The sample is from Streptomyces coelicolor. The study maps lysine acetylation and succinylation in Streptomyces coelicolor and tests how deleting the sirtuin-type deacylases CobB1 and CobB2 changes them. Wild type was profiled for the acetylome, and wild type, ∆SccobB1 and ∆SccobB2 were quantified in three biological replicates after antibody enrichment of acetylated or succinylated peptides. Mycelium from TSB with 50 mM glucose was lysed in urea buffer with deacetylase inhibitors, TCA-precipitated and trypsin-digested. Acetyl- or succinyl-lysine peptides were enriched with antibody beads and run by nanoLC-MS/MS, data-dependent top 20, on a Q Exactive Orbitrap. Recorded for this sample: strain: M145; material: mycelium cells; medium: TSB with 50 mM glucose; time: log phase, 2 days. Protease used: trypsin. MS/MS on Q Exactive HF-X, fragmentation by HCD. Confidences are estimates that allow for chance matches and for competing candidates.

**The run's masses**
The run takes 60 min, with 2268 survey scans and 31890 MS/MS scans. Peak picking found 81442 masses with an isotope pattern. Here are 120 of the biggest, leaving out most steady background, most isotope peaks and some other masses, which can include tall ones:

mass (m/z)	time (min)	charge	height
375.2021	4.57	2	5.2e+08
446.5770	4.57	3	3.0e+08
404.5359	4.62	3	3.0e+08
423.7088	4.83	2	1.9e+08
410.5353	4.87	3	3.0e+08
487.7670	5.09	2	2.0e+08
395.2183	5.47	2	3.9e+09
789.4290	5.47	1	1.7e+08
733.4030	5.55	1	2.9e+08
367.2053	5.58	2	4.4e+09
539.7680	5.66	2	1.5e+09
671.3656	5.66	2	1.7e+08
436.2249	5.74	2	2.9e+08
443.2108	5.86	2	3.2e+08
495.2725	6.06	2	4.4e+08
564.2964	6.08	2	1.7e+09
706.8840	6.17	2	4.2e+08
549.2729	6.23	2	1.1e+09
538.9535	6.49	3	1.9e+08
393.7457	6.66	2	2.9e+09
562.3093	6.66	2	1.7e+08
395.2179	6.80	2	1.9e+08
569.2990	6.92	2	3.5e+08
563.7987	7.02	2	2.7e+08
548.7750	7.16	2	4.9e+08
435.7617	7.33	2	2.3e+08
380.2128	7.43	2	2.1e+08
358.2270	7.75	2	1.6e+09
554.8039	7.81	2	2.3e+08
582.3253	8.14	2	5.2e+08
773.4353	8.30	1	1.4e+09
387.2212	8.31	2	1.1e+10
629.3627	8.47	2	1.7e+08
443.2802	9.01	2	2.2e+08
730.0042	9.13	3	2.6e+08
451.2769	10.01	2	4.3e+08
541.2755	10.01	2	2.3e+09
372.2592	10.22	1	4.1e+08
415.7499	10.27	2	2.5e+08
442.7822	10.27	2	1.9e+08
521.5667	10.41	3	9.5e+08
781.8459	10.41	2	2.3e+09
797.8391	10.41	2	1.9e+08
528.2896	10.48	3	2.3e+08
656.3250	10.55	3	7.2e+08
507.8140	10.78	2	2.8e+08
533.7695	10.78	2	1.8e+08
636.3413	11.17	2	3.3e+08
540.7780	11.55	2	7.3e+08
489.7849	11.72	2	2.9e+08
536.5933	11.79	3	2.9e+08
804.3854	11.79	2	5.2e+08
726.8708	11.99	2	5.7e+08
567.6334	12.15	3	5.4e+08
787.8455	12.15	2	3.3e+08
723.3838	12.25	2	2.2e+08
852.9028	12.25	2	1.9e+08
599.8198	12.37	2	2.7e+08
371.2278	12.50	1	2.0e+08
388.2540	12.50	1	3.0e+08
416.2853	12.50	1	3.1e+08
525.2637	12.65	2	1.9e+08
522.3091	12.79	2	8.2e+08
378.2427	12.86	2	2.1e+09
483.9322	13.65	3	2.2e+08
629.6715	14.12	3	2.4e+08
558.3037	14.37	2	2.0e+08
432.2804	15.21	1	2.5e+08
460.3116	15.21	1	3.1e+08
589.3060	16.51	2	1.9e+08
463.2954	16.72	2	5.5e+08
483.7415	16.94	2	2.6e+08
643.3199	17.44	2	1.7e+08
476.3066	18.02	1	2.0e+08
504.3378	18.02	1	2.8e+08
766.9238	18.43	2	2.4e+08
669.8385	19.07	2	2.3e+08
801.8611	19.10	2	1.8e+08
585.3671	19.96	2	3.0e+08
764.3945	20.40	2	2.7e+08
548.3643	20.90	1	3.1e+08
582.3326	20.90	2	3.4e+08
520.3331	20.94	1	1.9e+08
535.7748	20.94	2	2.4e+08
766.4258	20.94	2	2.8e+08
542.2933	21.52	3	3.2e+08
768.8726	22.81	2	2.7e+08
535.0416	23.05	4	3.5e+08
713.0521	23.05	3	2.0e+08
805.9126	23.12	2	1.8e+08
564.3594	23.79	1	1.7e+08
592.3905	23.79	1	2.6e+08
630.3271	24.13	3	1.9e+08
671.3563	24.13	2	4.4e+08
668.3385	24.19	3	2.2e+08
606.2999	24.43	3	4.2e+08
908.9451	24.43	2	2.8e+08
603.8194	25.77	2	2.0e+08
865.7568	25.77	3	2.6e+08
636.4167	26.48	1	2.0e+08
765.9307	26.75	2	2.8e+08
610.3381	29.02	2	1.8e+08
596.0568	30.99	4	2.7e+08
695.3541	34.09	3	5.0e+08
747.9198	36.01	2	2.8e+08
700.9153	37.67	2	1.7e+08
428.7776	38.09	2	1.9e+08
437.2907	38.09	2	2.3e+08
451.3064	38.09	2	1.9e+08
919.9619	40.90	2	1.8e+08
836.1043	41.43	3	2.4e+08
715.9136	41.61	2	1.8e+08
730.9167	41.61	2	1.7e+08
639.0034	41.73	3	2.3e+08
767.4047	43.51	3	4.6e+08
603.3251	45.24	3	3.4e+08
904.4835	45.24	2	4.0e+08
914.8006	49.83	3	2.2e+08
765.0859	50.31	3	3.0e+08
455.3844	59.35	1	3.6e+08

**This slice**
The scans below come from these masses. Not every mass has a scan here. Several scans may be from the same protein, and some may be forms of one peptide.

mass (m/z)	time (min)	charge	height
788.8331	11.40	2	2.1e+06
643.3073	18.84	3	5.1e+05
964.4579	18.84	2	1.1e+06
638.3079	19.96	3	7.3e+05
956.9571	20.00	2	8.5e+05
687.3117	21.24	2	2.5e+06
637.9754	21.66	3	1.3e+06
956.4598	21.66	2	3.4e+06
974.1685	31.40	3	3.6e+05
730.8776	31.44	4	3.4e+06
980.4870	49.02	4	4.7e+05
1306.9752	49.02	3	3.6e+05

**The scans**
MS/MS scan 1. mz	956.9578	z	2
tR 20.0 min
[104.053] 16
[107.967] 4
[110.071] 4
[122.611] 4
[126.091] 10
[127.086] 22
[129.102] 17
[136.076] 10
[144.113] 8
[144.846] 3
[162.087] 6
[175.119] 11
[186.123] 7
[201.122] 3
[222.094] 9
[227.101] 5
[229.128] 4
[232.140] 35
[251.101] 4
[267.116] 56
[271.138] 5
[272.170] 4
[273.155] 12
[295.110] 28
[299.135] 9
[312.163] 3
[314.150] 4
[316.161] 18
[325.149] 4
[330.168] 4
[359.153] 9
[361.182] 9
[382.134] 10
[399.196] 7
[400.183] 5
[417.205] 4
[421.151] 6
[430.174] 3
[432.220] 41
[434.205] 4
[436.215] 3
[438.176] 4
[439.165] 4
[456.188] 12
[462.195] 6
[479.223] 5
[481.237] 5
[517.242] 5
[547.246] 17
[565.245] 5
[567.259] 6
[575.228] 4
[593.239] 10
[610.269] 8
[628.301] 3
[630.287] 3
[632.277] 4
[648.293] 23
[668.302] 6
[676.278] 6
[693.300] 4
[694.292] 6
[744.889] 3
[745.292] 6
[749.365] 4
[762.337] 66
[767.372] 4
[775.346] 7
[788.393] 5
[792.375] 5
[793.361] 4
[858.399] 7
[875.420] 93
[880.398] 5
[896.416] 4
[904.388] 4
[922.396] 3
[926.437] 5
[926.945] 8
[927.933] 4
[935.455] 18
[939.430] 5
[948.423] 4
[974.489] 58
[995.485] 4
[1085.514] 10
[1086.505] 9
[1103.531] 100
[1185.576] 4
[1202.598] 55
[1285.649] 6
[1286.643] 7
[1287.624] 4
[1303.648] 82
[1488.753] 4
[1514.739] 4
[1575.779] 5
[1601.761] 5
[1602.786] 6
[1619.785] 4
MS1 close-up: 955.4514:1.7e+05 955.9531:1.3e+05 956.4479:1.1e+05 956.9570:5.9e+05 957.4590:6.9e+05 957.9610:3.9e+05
Interpretation: not identified

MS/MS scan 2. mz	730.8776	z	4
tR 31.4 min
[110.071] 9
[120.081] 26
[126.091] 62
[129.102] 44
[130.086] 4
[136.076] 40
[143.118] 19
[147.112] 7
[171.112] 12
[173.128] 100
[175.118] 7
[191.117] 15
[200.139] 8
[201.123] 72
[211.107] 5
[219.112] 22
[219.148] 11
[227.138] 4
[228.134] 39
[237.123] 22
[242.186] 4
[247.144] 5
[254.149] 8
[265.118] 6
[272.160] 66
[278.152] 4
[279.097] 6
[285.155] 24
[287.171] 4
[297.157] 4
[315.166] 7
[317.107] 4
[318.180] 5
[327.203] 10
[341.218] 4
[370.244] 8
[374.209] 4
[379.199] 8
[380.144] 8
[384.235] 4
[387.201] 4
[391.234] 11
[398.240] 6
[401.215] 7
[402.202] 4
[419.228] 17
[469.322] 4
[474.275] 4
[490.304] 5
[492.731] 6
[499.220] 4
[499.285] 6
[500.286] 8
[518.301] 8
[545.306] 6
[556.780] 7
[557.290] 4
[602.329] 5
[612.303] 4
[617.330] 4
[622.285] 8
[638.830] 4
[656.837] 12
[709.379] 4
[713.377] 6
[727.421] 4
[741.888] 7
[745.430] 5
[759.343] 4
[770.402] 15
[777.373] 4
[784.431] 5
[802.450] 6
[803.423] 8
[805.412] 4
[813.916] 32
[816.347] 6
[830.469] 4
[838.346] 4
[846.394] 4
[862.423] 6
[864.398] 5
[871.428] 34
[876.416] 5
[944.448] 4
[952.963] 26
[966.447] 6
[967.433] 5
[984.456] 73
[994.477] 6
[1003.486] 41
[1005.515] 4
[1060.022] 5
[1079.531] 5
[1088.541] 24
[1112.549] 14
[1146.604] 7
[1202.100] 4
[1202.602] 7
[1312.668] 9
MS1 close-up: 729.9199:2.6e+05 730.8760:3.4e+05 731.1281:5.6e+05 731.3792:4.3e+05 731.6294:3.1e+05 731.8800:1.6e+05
Interpretation: SLAFVGK[Acetyl]GITYDSGGISLKPAGHNETMK
How sure: almost certain, 99%
Protein: Probable cytosol aminopeptidase (pepA, Q9S2Q7)
Assignments: 110.071 (imm(H)); 120.081 (imm(F)); 126.091 (imm(K(ac)-NH3)); 129.102 (y1-H2O); 130.086 (y1-NH3); 136.076 (imm(Y)); 143.118 (imm(K(ac))); 147.112 (y1); 171.112 (int(GI)); 173.128 (a2); 191.117 (int(AF-CO)); 200.139 (int(GK[Acetyl]-CO)); 201.123 (b2); 219.112 (int(AF)); 219.148 (int(FV-CO)); 228.134 (int(GK[Acetyl])); 237.123 (int(TY-CO)); 242.186 (int(LK)); 247.144 (int(FV)); 254.149 (b3-H2O); 265.118 (int(TY)); 272.160 (b3); 278.152 (y2); 279.097 (int(YD)); 285.155 (int(GK[Acetyl]G)); 315.166 (int(SGGI)); 317.107 (int(DSGG)); 318.180 (int(AFV)); 327.203 (int(VGK[Acetyl])); 341.218 (int(K[Acetyl]GI)); 379.199 (y3); 380.144 (int(TYD)); 391.234 (a4); 398.240 (int(GK[Acetyl]GI)); 401.215 (b4-H2O); 419.228 (b4); 490.304 (a5); 492.731 (y9^2+); 500.286 (b5-H2O); 518.301 (b5); 556.780 (y10^2+); 622.285 (y5); 638.830 (b12-H2O^2+); 656.837 (y12^2+); 713.377 (y13^2+); 741.888 (y14^2+); 745.430 (b7); 759.343 (y6); 770.402 (y15^2+); 784.431 (b8-H2O); 802.450 (b8); 813.916 (y16^2+); 862.423 (y17-H2O^2+); 871.428 (y17^2+); 944.448 (y18-NH3^2+); 952.963 (y18^2+); 966.447 (y9-H2O); 967.433 (y9-NH3); 984.456 (y9); 994.477 (y19-H2O^2+); 1003.486 (y19^2+); 1060.022 (y20^2+); 1079.531 (y21-H2O^2+); 1088.541 (y21^2+); 1112.549 (y10); 1202.100 (y23^2+); 1202.602 (y23^2+ 13C); 1312.668 (y12)

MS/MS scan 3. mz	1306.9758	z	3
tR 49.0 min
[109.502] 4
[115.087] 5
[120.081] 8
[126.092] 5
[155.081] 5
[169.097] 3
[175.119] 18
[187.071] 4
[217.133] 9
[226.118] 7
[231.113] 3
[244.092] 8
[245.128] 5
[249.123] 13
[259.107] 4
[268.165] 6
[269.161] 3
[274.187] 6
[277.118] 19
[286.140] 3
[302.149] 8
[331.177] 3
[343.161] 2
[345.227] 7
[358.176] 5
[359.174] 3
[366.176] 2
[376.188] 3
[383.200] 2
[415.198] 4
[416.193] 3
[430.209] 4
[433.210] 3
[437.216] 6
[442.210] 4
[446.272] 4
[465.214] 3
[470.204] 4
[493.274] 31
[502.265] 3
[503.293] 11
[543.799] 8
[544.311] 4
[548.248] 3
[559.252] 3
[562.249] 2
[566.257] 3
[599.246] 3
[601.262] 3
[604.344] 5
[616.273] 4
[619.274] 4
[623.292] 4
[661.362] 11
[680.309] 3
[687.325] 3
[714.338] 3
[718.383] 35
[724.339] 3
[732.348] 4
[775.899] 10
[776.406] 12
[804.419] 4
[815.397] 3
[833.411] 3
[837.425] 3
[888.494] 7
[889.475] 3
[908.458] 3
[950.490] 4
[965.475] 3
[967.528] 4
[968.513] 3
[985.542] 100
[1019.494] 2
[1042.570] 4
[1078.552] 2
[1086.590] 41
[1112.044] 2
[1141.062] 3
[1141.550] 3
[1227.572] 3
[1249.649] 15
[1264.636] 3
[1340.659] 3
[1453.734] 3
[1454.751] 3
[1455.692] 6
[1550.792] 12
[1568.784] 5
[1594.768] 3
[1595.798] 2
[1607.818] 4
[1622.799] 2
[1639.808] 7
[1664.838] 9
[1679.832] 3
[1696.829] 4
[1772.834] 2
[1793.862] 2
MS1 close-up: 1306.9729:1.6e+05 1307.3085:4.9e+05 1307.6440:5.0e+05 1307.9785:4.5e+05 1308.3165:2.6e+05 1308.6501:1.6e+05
Interpretation: EFVGEGITWAHLDIAGPAFNEGGPFGYTPK[Acetyl]GGTGTAVR
How sure: almost certain, 99%
Protein: Probable cytosol aminopeptidase (pepA, Q9S2Q7)
Assignments: 120.081 (imm(F)); 126.092 (imm(K(ac)-NH3)); 155.081 (int(GP)); 169.097 (int(PA)); 175.119 (y1); 187.071 (int(GE)); 217.133 (int(PF-CO)); 226.118 (int(AGP)); 244.092 (int(NE)); 245.128 (int(PF)); 249.123 (a2); 259.107 (b2-H2O); 268.165 (int(PK[Acetyl])); 274.187 (y2); 277.118 (b2); 286.140 (int(VGE)); 302.149 (int(GPF)); 343.161 (int(VGEG)); 345.227 (y3); 358.176 (b3-H2O); 366.176 (int(HLD)); 376.188 (b3); 415.198 (b4-H2O); 430.209 (int(PAFN)); 433.210 (b4); 437.216 (int(AHLD)); 446.272 (y4); 465.214 (int(PFGY)); 493.274 (y10^2+); 503.293 (y5); 543.799 (y11^2+); 559.252 (int(PAFNE)); 562.249 (b5); 566.257 (int(PFGYT)); 601.262 (b6-H2O); 604.344 (y6); 616.273 (int(PAFNEG)); 619.274 (b6); 661.362 (y7); 714.338 (b7-H2O); 718.383 (y8); 732.348 (b7); 775.899 (y15^2+); 776.406 (y15^2+ 13C); 804.419 (y16^2+); 815.397 (b8-H2O); 833.411 (b8); 888.494 (y9); 967.528 (y10-H2O); 968.513 (y10-NH3); 985.542 (y10); 1019.494 (b9); 1086.590 (y11); 1112.044 (y22^2+); 1227.572 (b11); 1249.649 (y12); 1340.659 (b12); 1453.734 (y14); 1455.692 (b13); 1550.792 (y15); 1568.784 (b14); 1607.818 (y16); 1639.808 (b15); 1664.838 (y17); 1696.829 (b16); 1793.862 (b17)

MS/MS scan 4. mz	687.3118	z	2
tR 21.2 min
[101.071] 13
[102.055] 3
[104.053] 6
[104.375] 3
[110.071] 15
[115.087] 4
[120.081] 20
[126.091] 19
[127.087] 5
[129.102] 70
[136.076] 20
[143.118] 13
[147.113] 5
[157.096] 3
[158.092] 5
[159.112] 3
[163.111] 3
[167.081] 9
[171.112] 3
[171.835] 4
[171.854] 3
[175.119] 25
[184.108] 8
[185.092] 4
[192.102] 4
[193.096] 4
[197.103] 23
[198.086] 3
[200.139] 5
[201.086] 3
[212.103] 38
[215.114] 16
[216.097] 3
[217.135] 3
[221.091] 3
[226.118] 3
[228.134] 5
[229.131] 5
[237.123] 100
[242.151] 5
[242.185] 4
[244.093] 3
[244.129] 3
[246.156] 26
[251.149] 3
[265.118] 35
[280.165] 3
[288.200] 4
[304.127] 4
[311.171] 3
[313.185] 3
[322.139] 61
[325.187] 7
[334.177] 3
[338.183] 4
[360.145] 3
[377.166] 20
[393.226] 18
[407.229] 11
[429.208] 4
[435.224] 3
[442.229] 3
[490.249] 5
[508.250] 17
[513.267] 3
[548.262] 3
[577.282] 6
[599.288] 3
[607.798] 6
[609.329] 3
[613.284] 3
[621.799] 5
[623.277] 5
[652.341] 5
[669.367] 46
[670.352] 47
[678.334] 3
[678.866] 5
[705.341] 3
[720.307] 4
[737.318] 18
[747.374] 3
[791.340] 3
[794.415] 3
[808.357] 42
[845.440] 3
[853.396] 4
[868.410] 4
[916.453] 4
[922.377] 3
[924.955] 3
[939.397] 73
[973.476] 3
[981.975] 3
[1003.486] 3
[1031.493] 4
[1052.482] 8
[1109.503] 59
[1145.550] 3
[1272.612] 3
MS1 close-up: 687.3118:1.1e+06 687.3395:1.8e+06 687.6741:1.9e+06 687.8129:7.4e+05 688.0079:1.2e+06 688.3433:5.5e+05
Interpretation: TYGIMANDDAFR
How sure: highly likely, 95%
Protein: Probable cytosol aminopeptidase (pepA, Q9S2Q7)
Assignments: 104.053 (imm(M)); 120.081 (imm(F)); 136.076 (imm(Y)); 143.118 (int(GI-CO)); 158.092 (y1-NH3); 171.112 (int(GI)); 175.119 (y1); 193.096 (int(YG-CO)); 221.091 (int(YG)); 237.123 (a2); 265.118 (b2); 304.127 (b3-H2O); 322.139 (b3); 334.177 (int(YGI)); 393.226 (y3); 407.229 (a4); 435.224 (b4); 508.250 (y4); 623.277 (y5); 737.318 (y6); 808.357 (y7); 922.377 (y8-NH3); 939.397 (y8); 1052.482 (y9); 1109.503 (y10)

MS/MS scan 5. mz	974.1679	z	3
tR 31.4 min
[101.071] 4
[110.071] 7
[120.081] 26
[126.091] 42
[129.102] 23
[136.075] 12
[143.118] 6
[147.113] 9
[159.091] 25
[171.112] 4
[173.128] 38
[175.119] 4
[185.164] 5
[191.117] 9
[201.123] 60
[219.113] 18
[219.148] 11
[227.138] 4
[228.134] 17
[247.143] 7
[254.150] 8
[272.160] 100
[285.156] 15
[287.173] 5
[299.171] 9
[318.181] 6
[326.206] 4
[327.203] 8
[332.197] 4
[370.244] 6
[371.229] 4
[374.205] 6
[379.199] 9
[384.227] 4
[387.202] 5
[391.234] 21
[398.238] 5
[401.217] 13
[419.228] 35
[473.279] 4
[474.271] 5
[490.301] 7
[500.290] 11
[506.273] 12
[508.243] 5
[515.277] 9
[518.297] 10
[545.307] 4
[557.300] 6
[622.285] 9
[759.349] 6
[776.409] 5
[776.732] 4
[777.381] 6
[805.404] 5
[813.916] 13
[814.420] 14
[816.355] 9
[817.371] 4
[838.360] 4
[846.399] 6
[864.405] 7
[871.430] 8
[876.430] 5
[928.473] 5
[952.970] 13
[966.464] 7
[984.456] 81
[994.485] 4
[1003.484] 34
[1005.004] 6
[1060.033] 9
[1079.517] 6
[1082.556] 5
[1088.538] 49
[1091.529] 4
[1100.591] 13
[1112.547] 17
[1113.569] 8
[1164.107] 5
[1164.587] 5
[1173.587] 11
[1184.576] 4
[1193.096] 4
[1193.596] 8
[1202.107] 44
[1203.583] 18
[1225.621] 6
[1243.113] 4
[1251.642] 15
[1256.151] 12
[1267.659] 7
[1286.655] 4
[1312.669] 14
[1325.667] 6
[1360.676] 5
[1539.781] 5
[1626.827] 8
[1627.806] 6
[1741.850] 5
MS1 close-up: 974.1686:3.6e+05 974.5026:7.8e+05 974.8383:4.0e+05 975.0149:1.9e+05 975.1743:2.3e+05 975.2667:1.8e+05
Same neutral mass as scan 2, at another charge and at about the same time. The peaks in common include that scan's y12, y16^2+, y17^2+, y18^2+, y19^2+, y20^2+, y21^2+ and y23^2+.
Interpretation: SLAFVGK[Acetyl]GITYDSGGISLKPAGHNETMK
How sure: almost certain, 99%
Protein: Probable cytosol aminopeptidase (pepA, Q9S2Q7)
Assignments: 110.071 (imm(H)); 120.081 (imm(F)); 126.091 (imm(K(ac)-NH3)); 129.102 (y1-H2O); 136.075 (imm(Y)); 143.118 (imm(K(ac))); 147.113 (y1); 171.112 (int(GI)); 173.128 (a2); 191.117 (int(AF-CO)); 201.123 (b2); 219.113 (int(AF)); 219.148 (int(FV-CO)); 228.134 (int(GK[Acetyl])); 247.143 (int(FV)); 254.150 (b3-H2O); 272.160 (b3); 285.156 (int(GK[Acetyl]G)); 318.181 (int(AFV)); 327.203 (int(VGK[Acetyl])); 332.197 (int(LAF)); 371.229 (int(GISL)); 379.199 (y3); 391.234 (a4); 398.238 (int(GK[Acetyl]GI)); 401.217 (b4-H2O); 419.228 (b4); 474.271 (int(FVGK[Acetyl])); 490.301 (a5); 500.290 (b5-H2O); 508.243 (y4); 518.297 (b5); 622.285 (y5); 759.349 (y6); 805.404 (y16-NH3^2+); 813.916 (y16^2+); 814.420 (y16^2+ 13C); 871.430 (y17^2+); 952.970 (y18^2+); 984.456 (y9); 994.485 (y19-H2O^2+); 1003.484 (y19^2+); 1060.033 (y20^2+); 1088.538 (y21^2+); 1112.547 (y10); 1164.587 (y22-H2O^2+); 1173.587 (y22^2+); 1193.096 (y23-H2O^2+); 1193.596 (y23-NH3^2+); 1202.107 (y23^2+); 1225.621 (y11); 1243.113 (y24-NH3^2+); 1251.642 (y24^2+); 1312.669 (y12); 1360.676 (y26^2+); 1539.781 (y15); 1626.827 (y16); 1741.850 (y17)

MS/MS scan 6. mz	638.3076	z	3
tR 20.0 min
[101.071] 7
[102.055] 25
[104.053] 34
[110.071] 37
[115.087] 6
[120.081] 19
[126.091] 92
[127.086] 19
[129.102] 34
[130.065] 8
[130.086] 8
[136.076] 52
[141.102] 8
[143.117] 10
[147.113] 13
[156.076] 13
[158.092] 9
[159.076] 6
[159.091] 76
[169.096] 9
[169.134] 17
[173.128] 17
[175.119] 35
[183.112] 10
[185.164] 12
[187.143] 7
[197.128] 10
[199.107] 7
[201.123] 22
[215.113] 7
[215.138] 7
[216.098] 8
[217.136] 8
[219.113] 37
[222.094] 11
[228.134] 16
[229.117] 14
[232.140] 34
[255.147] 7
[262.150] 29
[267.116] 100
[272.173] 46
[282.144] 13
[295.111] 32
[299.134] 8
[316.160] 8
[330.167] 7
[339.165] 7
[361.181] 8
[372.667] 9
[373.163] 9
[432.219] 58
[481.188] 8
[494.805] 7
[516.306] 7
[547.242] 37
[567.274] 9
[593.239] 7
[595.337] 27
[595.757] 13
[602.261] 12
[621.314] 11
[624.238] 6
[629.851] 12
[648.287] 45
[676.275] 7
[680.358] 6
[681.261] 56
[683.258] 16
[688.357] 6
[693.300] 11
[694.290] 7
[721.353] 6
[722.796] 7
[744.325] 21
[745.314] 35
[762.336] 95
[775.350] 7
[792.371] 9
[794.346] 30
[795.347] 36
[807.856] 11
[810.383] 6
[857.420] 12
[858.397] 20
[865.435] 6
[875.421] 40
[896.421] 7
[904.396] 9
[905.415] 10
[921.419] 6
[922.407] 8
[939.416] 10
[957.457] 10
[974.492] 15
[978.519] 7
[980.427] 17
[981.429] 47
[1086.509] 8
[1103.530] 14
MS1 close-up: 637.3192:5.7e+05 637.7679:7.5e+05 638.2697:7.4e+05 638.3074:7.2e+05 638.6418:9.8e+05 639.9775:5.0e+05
Interpretation: MYSGK[Carbamyl]TVEVLNTDAEGR
How sure: highly likely, 90%
Protein: Probable cytosol aminopeptidase (pepA, Q9S2Q7)
Assignments: 102.055 (imm(E)); 104.053 (imm(M)); 136.076 (imm(Y)); 158.092 (y1-NH3); 173.128 (int(TV-CO)); 175.119 (y1); 183.112 (int(TV-H2O)); 201.123 (int(TV)); 215.113 (y2-NH3); 216.098 (int(NT)); 228.134 (int(LN)); 229.117 (int(VE)); 232.140 (y2); 267.116 (a2); 295.111 (b2); 316.160 (int(SGK[Carbamyl])); 330.167 (int(TVE)); 361.181 (y3); 372.667 (y7-H2O^2+); 373.163 (y7-NH3^2+); 432.219 (y4); 547.242 (y5); 593.239 (b5-NH3); 648.287 (y6); 693.300 (b6-H2O); 694.290 (b6-NH3); 744.325 (y7-H2O); 745.314 (y7-NH3); 762.336 (y7); 792.371 (b7-H2O); 810.383 (b7); 857.420 (y8-H2O); 858.397 (y8-NH3); 875.421 (y8); 921.419 (b8-H2O); 922.407 (b8-NH3); 939.416 (b8); 957.457 (y9-NH3); 974.492 (y9); 1086.509 (y10-NH3); 1103.530 (y10)

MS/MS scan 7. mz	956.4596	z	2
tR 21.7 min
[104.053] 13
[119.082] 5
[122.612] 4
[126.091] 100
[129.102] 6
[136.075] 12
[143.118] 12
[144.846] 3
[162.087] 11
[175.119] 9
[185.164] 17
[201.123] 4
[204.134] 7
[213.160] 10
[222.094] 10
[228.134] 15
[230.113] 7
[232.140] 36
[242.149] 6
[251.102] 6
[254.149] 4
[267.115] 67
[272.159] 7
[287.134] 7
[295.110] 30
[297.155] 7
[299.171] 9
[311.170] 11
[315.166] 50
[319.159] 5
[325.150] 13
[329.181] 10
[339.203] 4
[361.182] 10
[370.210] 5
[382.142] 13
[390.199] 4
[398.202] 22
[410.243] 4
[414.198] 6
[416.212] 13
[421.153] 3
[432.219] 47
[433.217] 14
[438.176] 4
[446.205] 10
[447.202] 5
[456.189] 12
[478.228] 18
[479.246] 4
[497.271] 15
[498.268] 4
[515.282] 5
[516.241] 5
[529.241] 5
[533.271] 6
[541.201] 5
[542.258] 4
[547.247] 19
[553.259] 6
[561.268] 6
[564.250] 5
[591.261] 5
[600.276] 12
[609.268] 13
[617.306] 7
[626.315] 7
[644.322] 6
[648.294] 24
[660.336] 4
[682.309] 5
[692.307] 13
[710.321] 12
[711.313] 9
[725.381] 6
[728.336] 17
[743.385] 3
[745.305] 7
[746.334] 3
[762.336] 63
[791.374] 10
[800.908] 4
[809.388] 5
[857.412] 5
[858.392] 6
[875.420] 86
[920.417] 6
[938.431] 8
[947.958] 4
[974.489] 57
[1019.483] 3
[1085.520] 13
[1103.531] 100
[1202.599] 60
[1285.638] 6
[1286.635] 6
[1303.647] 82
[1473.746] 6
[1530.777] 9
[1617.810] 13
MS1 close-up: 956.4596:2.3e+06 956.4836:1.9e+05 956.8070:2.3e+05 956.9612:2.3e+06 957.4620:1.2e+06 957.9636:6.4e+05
Compared with scan 6, this peptide measures about 1.00 Da lighter. The peaks in common include scan 6's y3, y4, y5, y6, y7, y8, y9 and y10. Moved by the same mass: that scan's b7 to 809.388, b8 to 938.431.
Interpretation: MYSGK[Acetyl]TVEVLNTDAEGR
How sure: almost certain, 99%
Protein: Probable cytosol aminopeptidase (pepA, Q9S2Q7)
Assignments: 104.053 (imm(M)); 126.091 (imm(K(ac)-NH3)); 136.075 (imm(Y)); 143.118 (imm(K(ac))); 175.119 (y1); 185.164 (int(VL-CO)); 201.123 (int(TV)); 213.160 (int(VL)); 228.134 (int(GK[Acetyl])); 232.140 (y2); 251.102 (int(YS)); 254.149 (int(K[Acetyl]T-H2O)); 267.115 (a2); 272.159 (int(K[Acetyl]T)); 295.110 (b2); 297.155 (int(SGK[Acetyl]-H2O)); 311.170 (int(GK[Acetyl]T-H2O)); 315.166 (int(SGK[Acetyl])); 329.181 (int(GK[Acetyl]T)); 361.182 (y3); 382.142 (b3); 416.212 (int(SGK[Acetyl]T)); 421.153 (b4-H2O); 432.219 (y4); 478.228 (int(YSGK[Acetyl])); 529.241 (y5-H2O); 547.247 (y5); 591.261 (b5-H2O); 609.268 (b5); 648.294 (y6); 692.307 (b6-H2O); 710.321 (b6); 745.305 (y7-NH3); 762.336 (y7); 791.374 (b7-H2O); 809.388 (b7); 857.412 (y8-H2O); 858.392 (y8-NH3); 875.420 (y8); 920.417 (b8-H2O); 938.431 (b8); 974.489 (y9); 1019.483 (b9-H2O); 1085.520 (y10-H2O); 1103.531 (y10); 1202.599 (y11); 1285.638 (y12-H2O); 1286.635 (y12-H2O 13C); 1303.647 (y12); 1473.746 (y13); 1530.777 (y14); 1617.810 (y15)

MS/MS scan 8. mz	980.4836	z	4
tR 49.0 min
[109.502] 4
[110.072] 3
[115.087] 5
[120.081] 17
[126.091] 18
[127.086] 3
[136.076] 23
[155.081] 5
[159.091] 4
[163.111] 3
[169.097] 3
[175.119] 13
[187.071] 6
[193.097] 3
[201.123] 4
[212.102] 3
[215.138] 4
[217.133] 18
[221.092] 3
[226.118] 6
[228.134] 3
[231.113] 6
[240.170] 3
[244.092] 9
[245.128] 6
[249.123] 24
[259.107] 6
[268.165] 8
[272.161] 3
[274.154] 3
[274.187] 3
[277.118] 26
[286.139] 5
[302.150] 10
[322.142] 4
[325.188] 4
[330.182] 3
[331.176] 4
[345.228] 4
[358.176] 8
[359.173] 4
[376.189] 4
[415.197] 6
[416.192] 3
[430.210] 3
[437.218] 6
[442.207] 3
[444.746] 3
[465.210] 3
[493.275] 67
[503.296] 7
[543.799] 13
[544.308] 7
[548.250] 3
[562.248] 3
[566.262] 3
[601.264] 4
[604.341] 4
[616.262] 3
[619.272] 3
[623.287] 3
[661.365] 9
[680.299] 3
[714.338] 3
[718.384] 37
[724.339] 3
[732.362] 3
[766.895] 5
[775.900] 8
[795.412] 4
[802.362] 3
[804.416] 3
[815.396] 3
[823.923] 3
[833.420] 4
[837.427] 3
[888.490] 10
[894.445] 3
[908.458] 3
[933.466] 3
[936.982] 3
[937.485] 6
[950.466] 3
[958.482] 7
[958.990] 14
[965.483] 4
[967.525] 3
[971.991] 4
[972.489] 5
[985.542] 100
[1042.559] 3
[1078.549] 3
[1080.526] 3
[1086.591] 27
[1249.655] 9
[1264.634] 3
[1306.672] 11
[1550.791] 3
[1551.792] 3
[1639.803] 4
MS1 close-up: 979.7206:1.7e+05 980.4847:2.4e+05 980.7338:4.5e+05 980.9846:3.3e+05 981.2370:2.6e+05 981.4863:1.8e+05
Same neutral mass as scan 3, in a different charge state and at about the same time. The peaks in common include that scan's y10, y10^2+, y11, y11^2+, y12, y15, y15^2+ and y16^2+.
Interpretation: EFVGEGITWAHLDIAGPAFNEGGPFGYTPK[Acetyl]GGTGTAVR
How sure: almost certain, 99%
Protein: Probable cytosol aminopeptidase (pepA, Q9S2Q7)
Assignments: 110.072 (imm(H)); 120.081 (imm(F)); 126.091 (imm(K(ac)-NH3)); 127.086 (int(GP-CO)); 136.076 (imm(Y)); 155.081 (int(GP)); 159.091 (imm(W)); 169.097 (int(PA)); 175.119 (y1); 187.071 (int(GE)); 193.097 (int(GY-CO)); 212.102 (int(GGP)); 215.138 (int(IT)); 217.133 (int(PF-CO)); 221.092 (int(GY)); 226.118 (int(AGP)); 228.134 (int(K[Acetyl]G)); 240.170 (int(PK[Acetyl]-CO)); 244.092 (int(NE)); 245.128 (int(PF)); 249.123 (a2); 259.107 (b2-H2O); 268.165 (int(PK[Acetyl])); 272.161 (int(GIT)); 274.187 (y2); 277.118 (b2); 286.139 (int(VGE)); 302.150 (int(GPF)); 322.142 (int(GYT)); 325.188 (int(PK[Acetyl]G)); 345.228 (y3); 358.176 (b3-H2O); 359.173 (int(TWA)); 376.189 (b3); 415.197 (b4-H2O); 430.210 (int(PAFN)); 444.746 (y9^2+); 465.210 (int(PFGY)); 493.275 (y10^2+); 503.296 (y5); 543.799 (y11^2+); 562.248 (b5); 566.262 (int(PFGYT)); 601.264 (b6-H2O); 604.341 (y6); 619.272 (b6); 661.365 (y7); 714.338 (b7-H2O); 718.384 (y8); 732.362 (b7); 766.895 (y15-H2O^2+); 775.900 (y15^2+); 795.412 (y16-H2O^2+); 804.416 (y16^2+); 815.396 (b8-H2O); 823.923 (y17-H2O^2+); 888.490 (y9); 967.525 (y10-H2O); 985.542 (y10); 1086.591 (y11); 1249.655 (y12); 1306.672 (y13); 1550.791 (y15); 1551.792 (y15 13C); 1639.803 (b15)

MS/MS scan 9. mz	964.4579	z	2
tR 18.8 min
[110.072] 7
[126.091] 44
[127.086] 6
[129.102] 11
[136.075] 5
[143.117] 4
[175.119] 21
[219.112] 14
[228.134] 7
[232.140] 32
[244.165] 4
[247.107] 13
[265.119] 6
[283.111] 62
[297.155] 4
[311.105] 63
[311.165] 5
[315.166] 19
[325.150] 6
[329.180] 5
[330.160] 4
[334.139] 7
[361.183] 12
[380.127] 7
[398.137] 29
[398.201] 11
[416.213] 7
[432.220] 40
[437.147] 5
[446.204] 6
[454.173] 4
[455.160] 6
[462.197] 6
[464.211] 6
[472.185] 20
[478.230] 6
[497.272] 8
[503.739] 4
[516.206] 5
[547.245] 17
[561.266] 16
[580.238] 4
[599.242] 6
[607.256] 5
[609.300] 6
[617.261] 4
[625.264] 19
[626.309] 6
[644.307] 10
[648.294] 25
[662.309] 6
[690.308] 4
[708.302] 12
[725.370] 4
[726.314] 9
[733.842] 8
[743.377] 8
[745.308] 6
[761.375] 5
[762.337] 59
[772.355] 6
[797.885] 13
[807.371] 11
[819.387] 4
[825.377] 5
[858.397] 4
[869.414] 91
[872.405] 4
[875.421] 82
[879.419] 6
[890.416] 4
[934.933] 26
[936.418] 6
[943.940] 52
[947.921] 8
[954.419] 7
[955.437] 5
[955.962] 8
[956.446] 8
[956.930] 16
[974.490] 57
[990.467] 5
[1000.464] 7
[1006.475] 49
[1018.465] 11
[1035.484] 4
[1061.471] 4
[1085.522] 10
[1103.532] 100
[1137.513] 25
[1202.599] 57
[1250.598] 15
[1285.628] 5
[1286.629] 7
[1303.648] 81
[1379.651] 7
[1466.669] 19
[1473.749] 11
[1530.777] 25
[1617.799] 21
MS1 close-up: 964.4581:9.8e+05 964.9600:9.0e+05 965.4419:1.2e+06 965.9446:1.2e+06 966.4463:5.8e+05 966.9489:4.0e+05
Relative to scan 7, this peptide measures about 16.00 Da heavier. Shared peaks include that scan's y8, y9, y10, y11, y12, y13, y14 and y15. Moved by the same mass: scan 7's b2 to 311.105, b3 to 398.137, b5 to 625.264, b6 to 726.314, b7 to 825.377.
Interpretation: M[Oxidation]YSGK[Acetyl]TVEVLNTDAEGR
How sure: almost certain, 99%
Protein: Probable cytosol aminopeptidase (pepA, Q9S2Q7)
Assignments: 126.091 (imm(K(ac)-NH3)); 136.075 (imm(Y)); 143.117 (imm(K(ac))); 175.119 (y1); 228.134 (int(GK[Acetyl])); 232.140 (y2); 247.107 (b2-CH4SO); 283.111 (a2); 297.155 (int(SGK[Acetyl]-H2O)); 311.105 (b2); 315.166 (int(SGK[Acetyl])); 329.180 (int(GK[Acetyl]T)); 334.139 (b3-CH4SO); 361.183 (y3); 380.127 (b3-H2O); 398.137 (b3); 416.213 (int(SGK[Acetyl]T)); 432.220 (y4); 437.147 (b4-H2O); 455.160 (b4); 478.230 (int(YSGK[Acetyl])); 547.245 (y5); 561.266 (b5-CH4SO); 607.256 (b5-H2O); 625.264 (b5); 648.294 (y6); 662.309 (b6-CH4SO); 708.302 (b6-H2O); 726.314 (b6); 745.308 (y7-NH3); 762.337 (y7); 807.371 (b7-H2O); 825.377 (b7); 858.397 (y8-NH3); 875.421 (y8); 936.418 (b8-H2O); 954.419 (b8); 974.490 (y9); 1035.484 (b9-H2O); 1085.522 (y10-H2O); 1103.532 (y10); 1202.599 (y11); 1285.628 (y12-H2O); 1286.629 (y12-NH3); 1303.648 (y12); 1473.749 (y13); 1530.777 (y14); 1617.799 (y15)

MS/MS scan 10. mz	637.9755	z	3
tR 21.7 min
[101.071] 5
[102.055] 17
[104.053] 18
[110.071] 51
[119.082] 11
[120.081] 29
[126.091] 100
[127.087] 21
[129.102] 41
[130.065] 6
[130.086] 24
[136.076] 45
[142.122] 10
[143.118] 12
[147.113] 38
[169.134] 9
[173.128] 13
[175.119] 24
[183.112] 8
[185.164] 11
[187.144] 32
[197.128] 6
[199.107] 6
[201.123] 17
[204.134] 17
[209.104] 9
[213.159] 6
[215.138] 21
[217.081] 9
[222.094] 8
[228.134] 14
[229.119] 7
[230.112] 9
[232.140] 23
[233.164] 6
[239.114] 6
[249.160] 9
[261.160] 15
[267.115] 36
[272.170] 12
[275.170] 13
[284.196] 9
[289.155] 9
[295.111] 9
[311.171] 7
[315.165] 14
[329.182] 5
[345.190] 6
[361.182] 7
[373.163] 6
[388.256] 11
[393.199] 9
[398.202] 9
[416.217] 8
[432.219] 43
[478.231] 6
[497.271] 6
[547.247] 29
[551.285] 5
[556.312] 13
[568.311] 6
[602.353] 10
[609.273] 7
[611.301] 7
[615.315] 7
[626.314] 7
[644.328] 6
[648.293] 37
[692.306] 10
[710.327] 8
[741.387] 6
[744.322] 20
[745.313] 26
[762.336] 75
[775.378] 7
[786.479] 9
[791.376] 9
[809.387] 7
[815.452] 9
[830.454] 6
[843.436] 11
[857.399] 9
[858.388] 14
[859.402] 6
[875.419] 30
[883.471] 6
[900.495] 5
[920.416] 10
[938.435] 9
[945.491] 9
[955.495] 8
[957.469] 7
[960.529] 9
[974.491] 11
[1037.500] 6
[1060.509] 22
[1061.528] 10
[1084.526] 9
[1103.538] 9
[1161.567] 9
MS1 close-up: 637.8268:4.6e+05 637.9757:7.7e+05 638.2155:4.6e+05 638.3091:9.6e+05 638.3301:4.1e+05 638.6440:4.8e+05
Same neutral mass as scan 7, at another charge and at about the same time. The peaks in common include scan 7's y3, y4, y5, y6, y7, y8, y9 and y10.
Interpretation: MYSGK[Acetyl]TVEVLNTDAEGR
How sure: almost certain, 99%
Protein: Probable cytosol aminopeptidase (pepA, Q9S2Q7)
Assignments: 102.055 (imm(E)); 104.053 (imm(M)); 126.091 (imm(K(ac)-NH3)); 136.076 (imm(Y)); 143.118 (imm(K(ac))); 175.119 (y1); 232.140 (y2); 267.115 (a2); 295.111 (b2); 311.171 (int(GK[Acetyl]T-H2O)); 315.165 (int(SGK[Acetyl])); 329.182 (int(GK[Acetyl]T)); 361.182 (y3); 373.163 (y7-NH3^2+); 416.217 (int(SGK[Acetyl]T)); 432.219 (y4); 478.231 (int(YSGK[Acetyl])); 547.247 (y5); 609.273 (b5); 648.293 (y6); 692.306 (b6-H2O); 710.327 (b6); 744.322 (y7-H2O); 745.313 (y7-NH3); 762.336 (y7); 791.376 (b7-H2O); 809.387 (b7); 858.388 (y8-NH3); 875.419 (y8); 920.416 (b8-H2O); 938.435 (b8); 957.469 (y9-NH3); 974.491 (y9); 1037.500 (b9); 1103.538 (y10)

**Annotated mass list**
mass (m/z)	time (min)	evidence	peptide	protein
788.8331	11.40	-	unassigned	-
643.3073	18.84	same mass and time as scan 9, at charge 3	M[Oxidation]YSGK[Acetyl]TVEVLNTDAEGR	pepA
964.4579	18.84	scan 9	M[Oxidation]YSGK[Acetyl]TVEVLNTDAEGR	pepA
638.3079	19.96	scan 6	MYSGK[Carbamyl]TVEVLNTDAEGR	pepA
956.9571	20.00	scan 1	unassigned	-
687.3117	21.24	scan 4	TYGIMANDDAFR	pepA
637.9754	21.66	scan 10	MYSGK[Acetyl]TVEVLNTDAEGR	pepA
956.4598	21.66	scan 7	MYSGK[Acetyl]TVEVLNTDAEGR	pepA
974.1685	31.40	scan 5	SLAFVGK[Acetyl]GITYDSGGISLKPAGHNETMK	pepA
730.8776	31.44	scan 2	SLAFVGK[Acetyl]GITYDSGGISLKPAGHNETMK	pepA
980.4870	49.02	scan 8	EFVGEGITWAHLDIAGPAFNEGGPFGYTPK[Acetyl]GGTGTAVR	pepA
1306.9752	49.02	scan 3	EFVGEGITWAHLDIAGPAFNEGGPFGYTPK[Acetyl]GGTGTAVR	pepA

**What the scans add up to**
- Scans 2, 3, 4, 5, 6, 7, 8, 9 and 10: 4 peptides of Probable cytosol aminopeptidase (pepA, Q9S2Q7). These scans cover residues 273-300, 349-365, 401-412 and 465-502 of its 517 residues.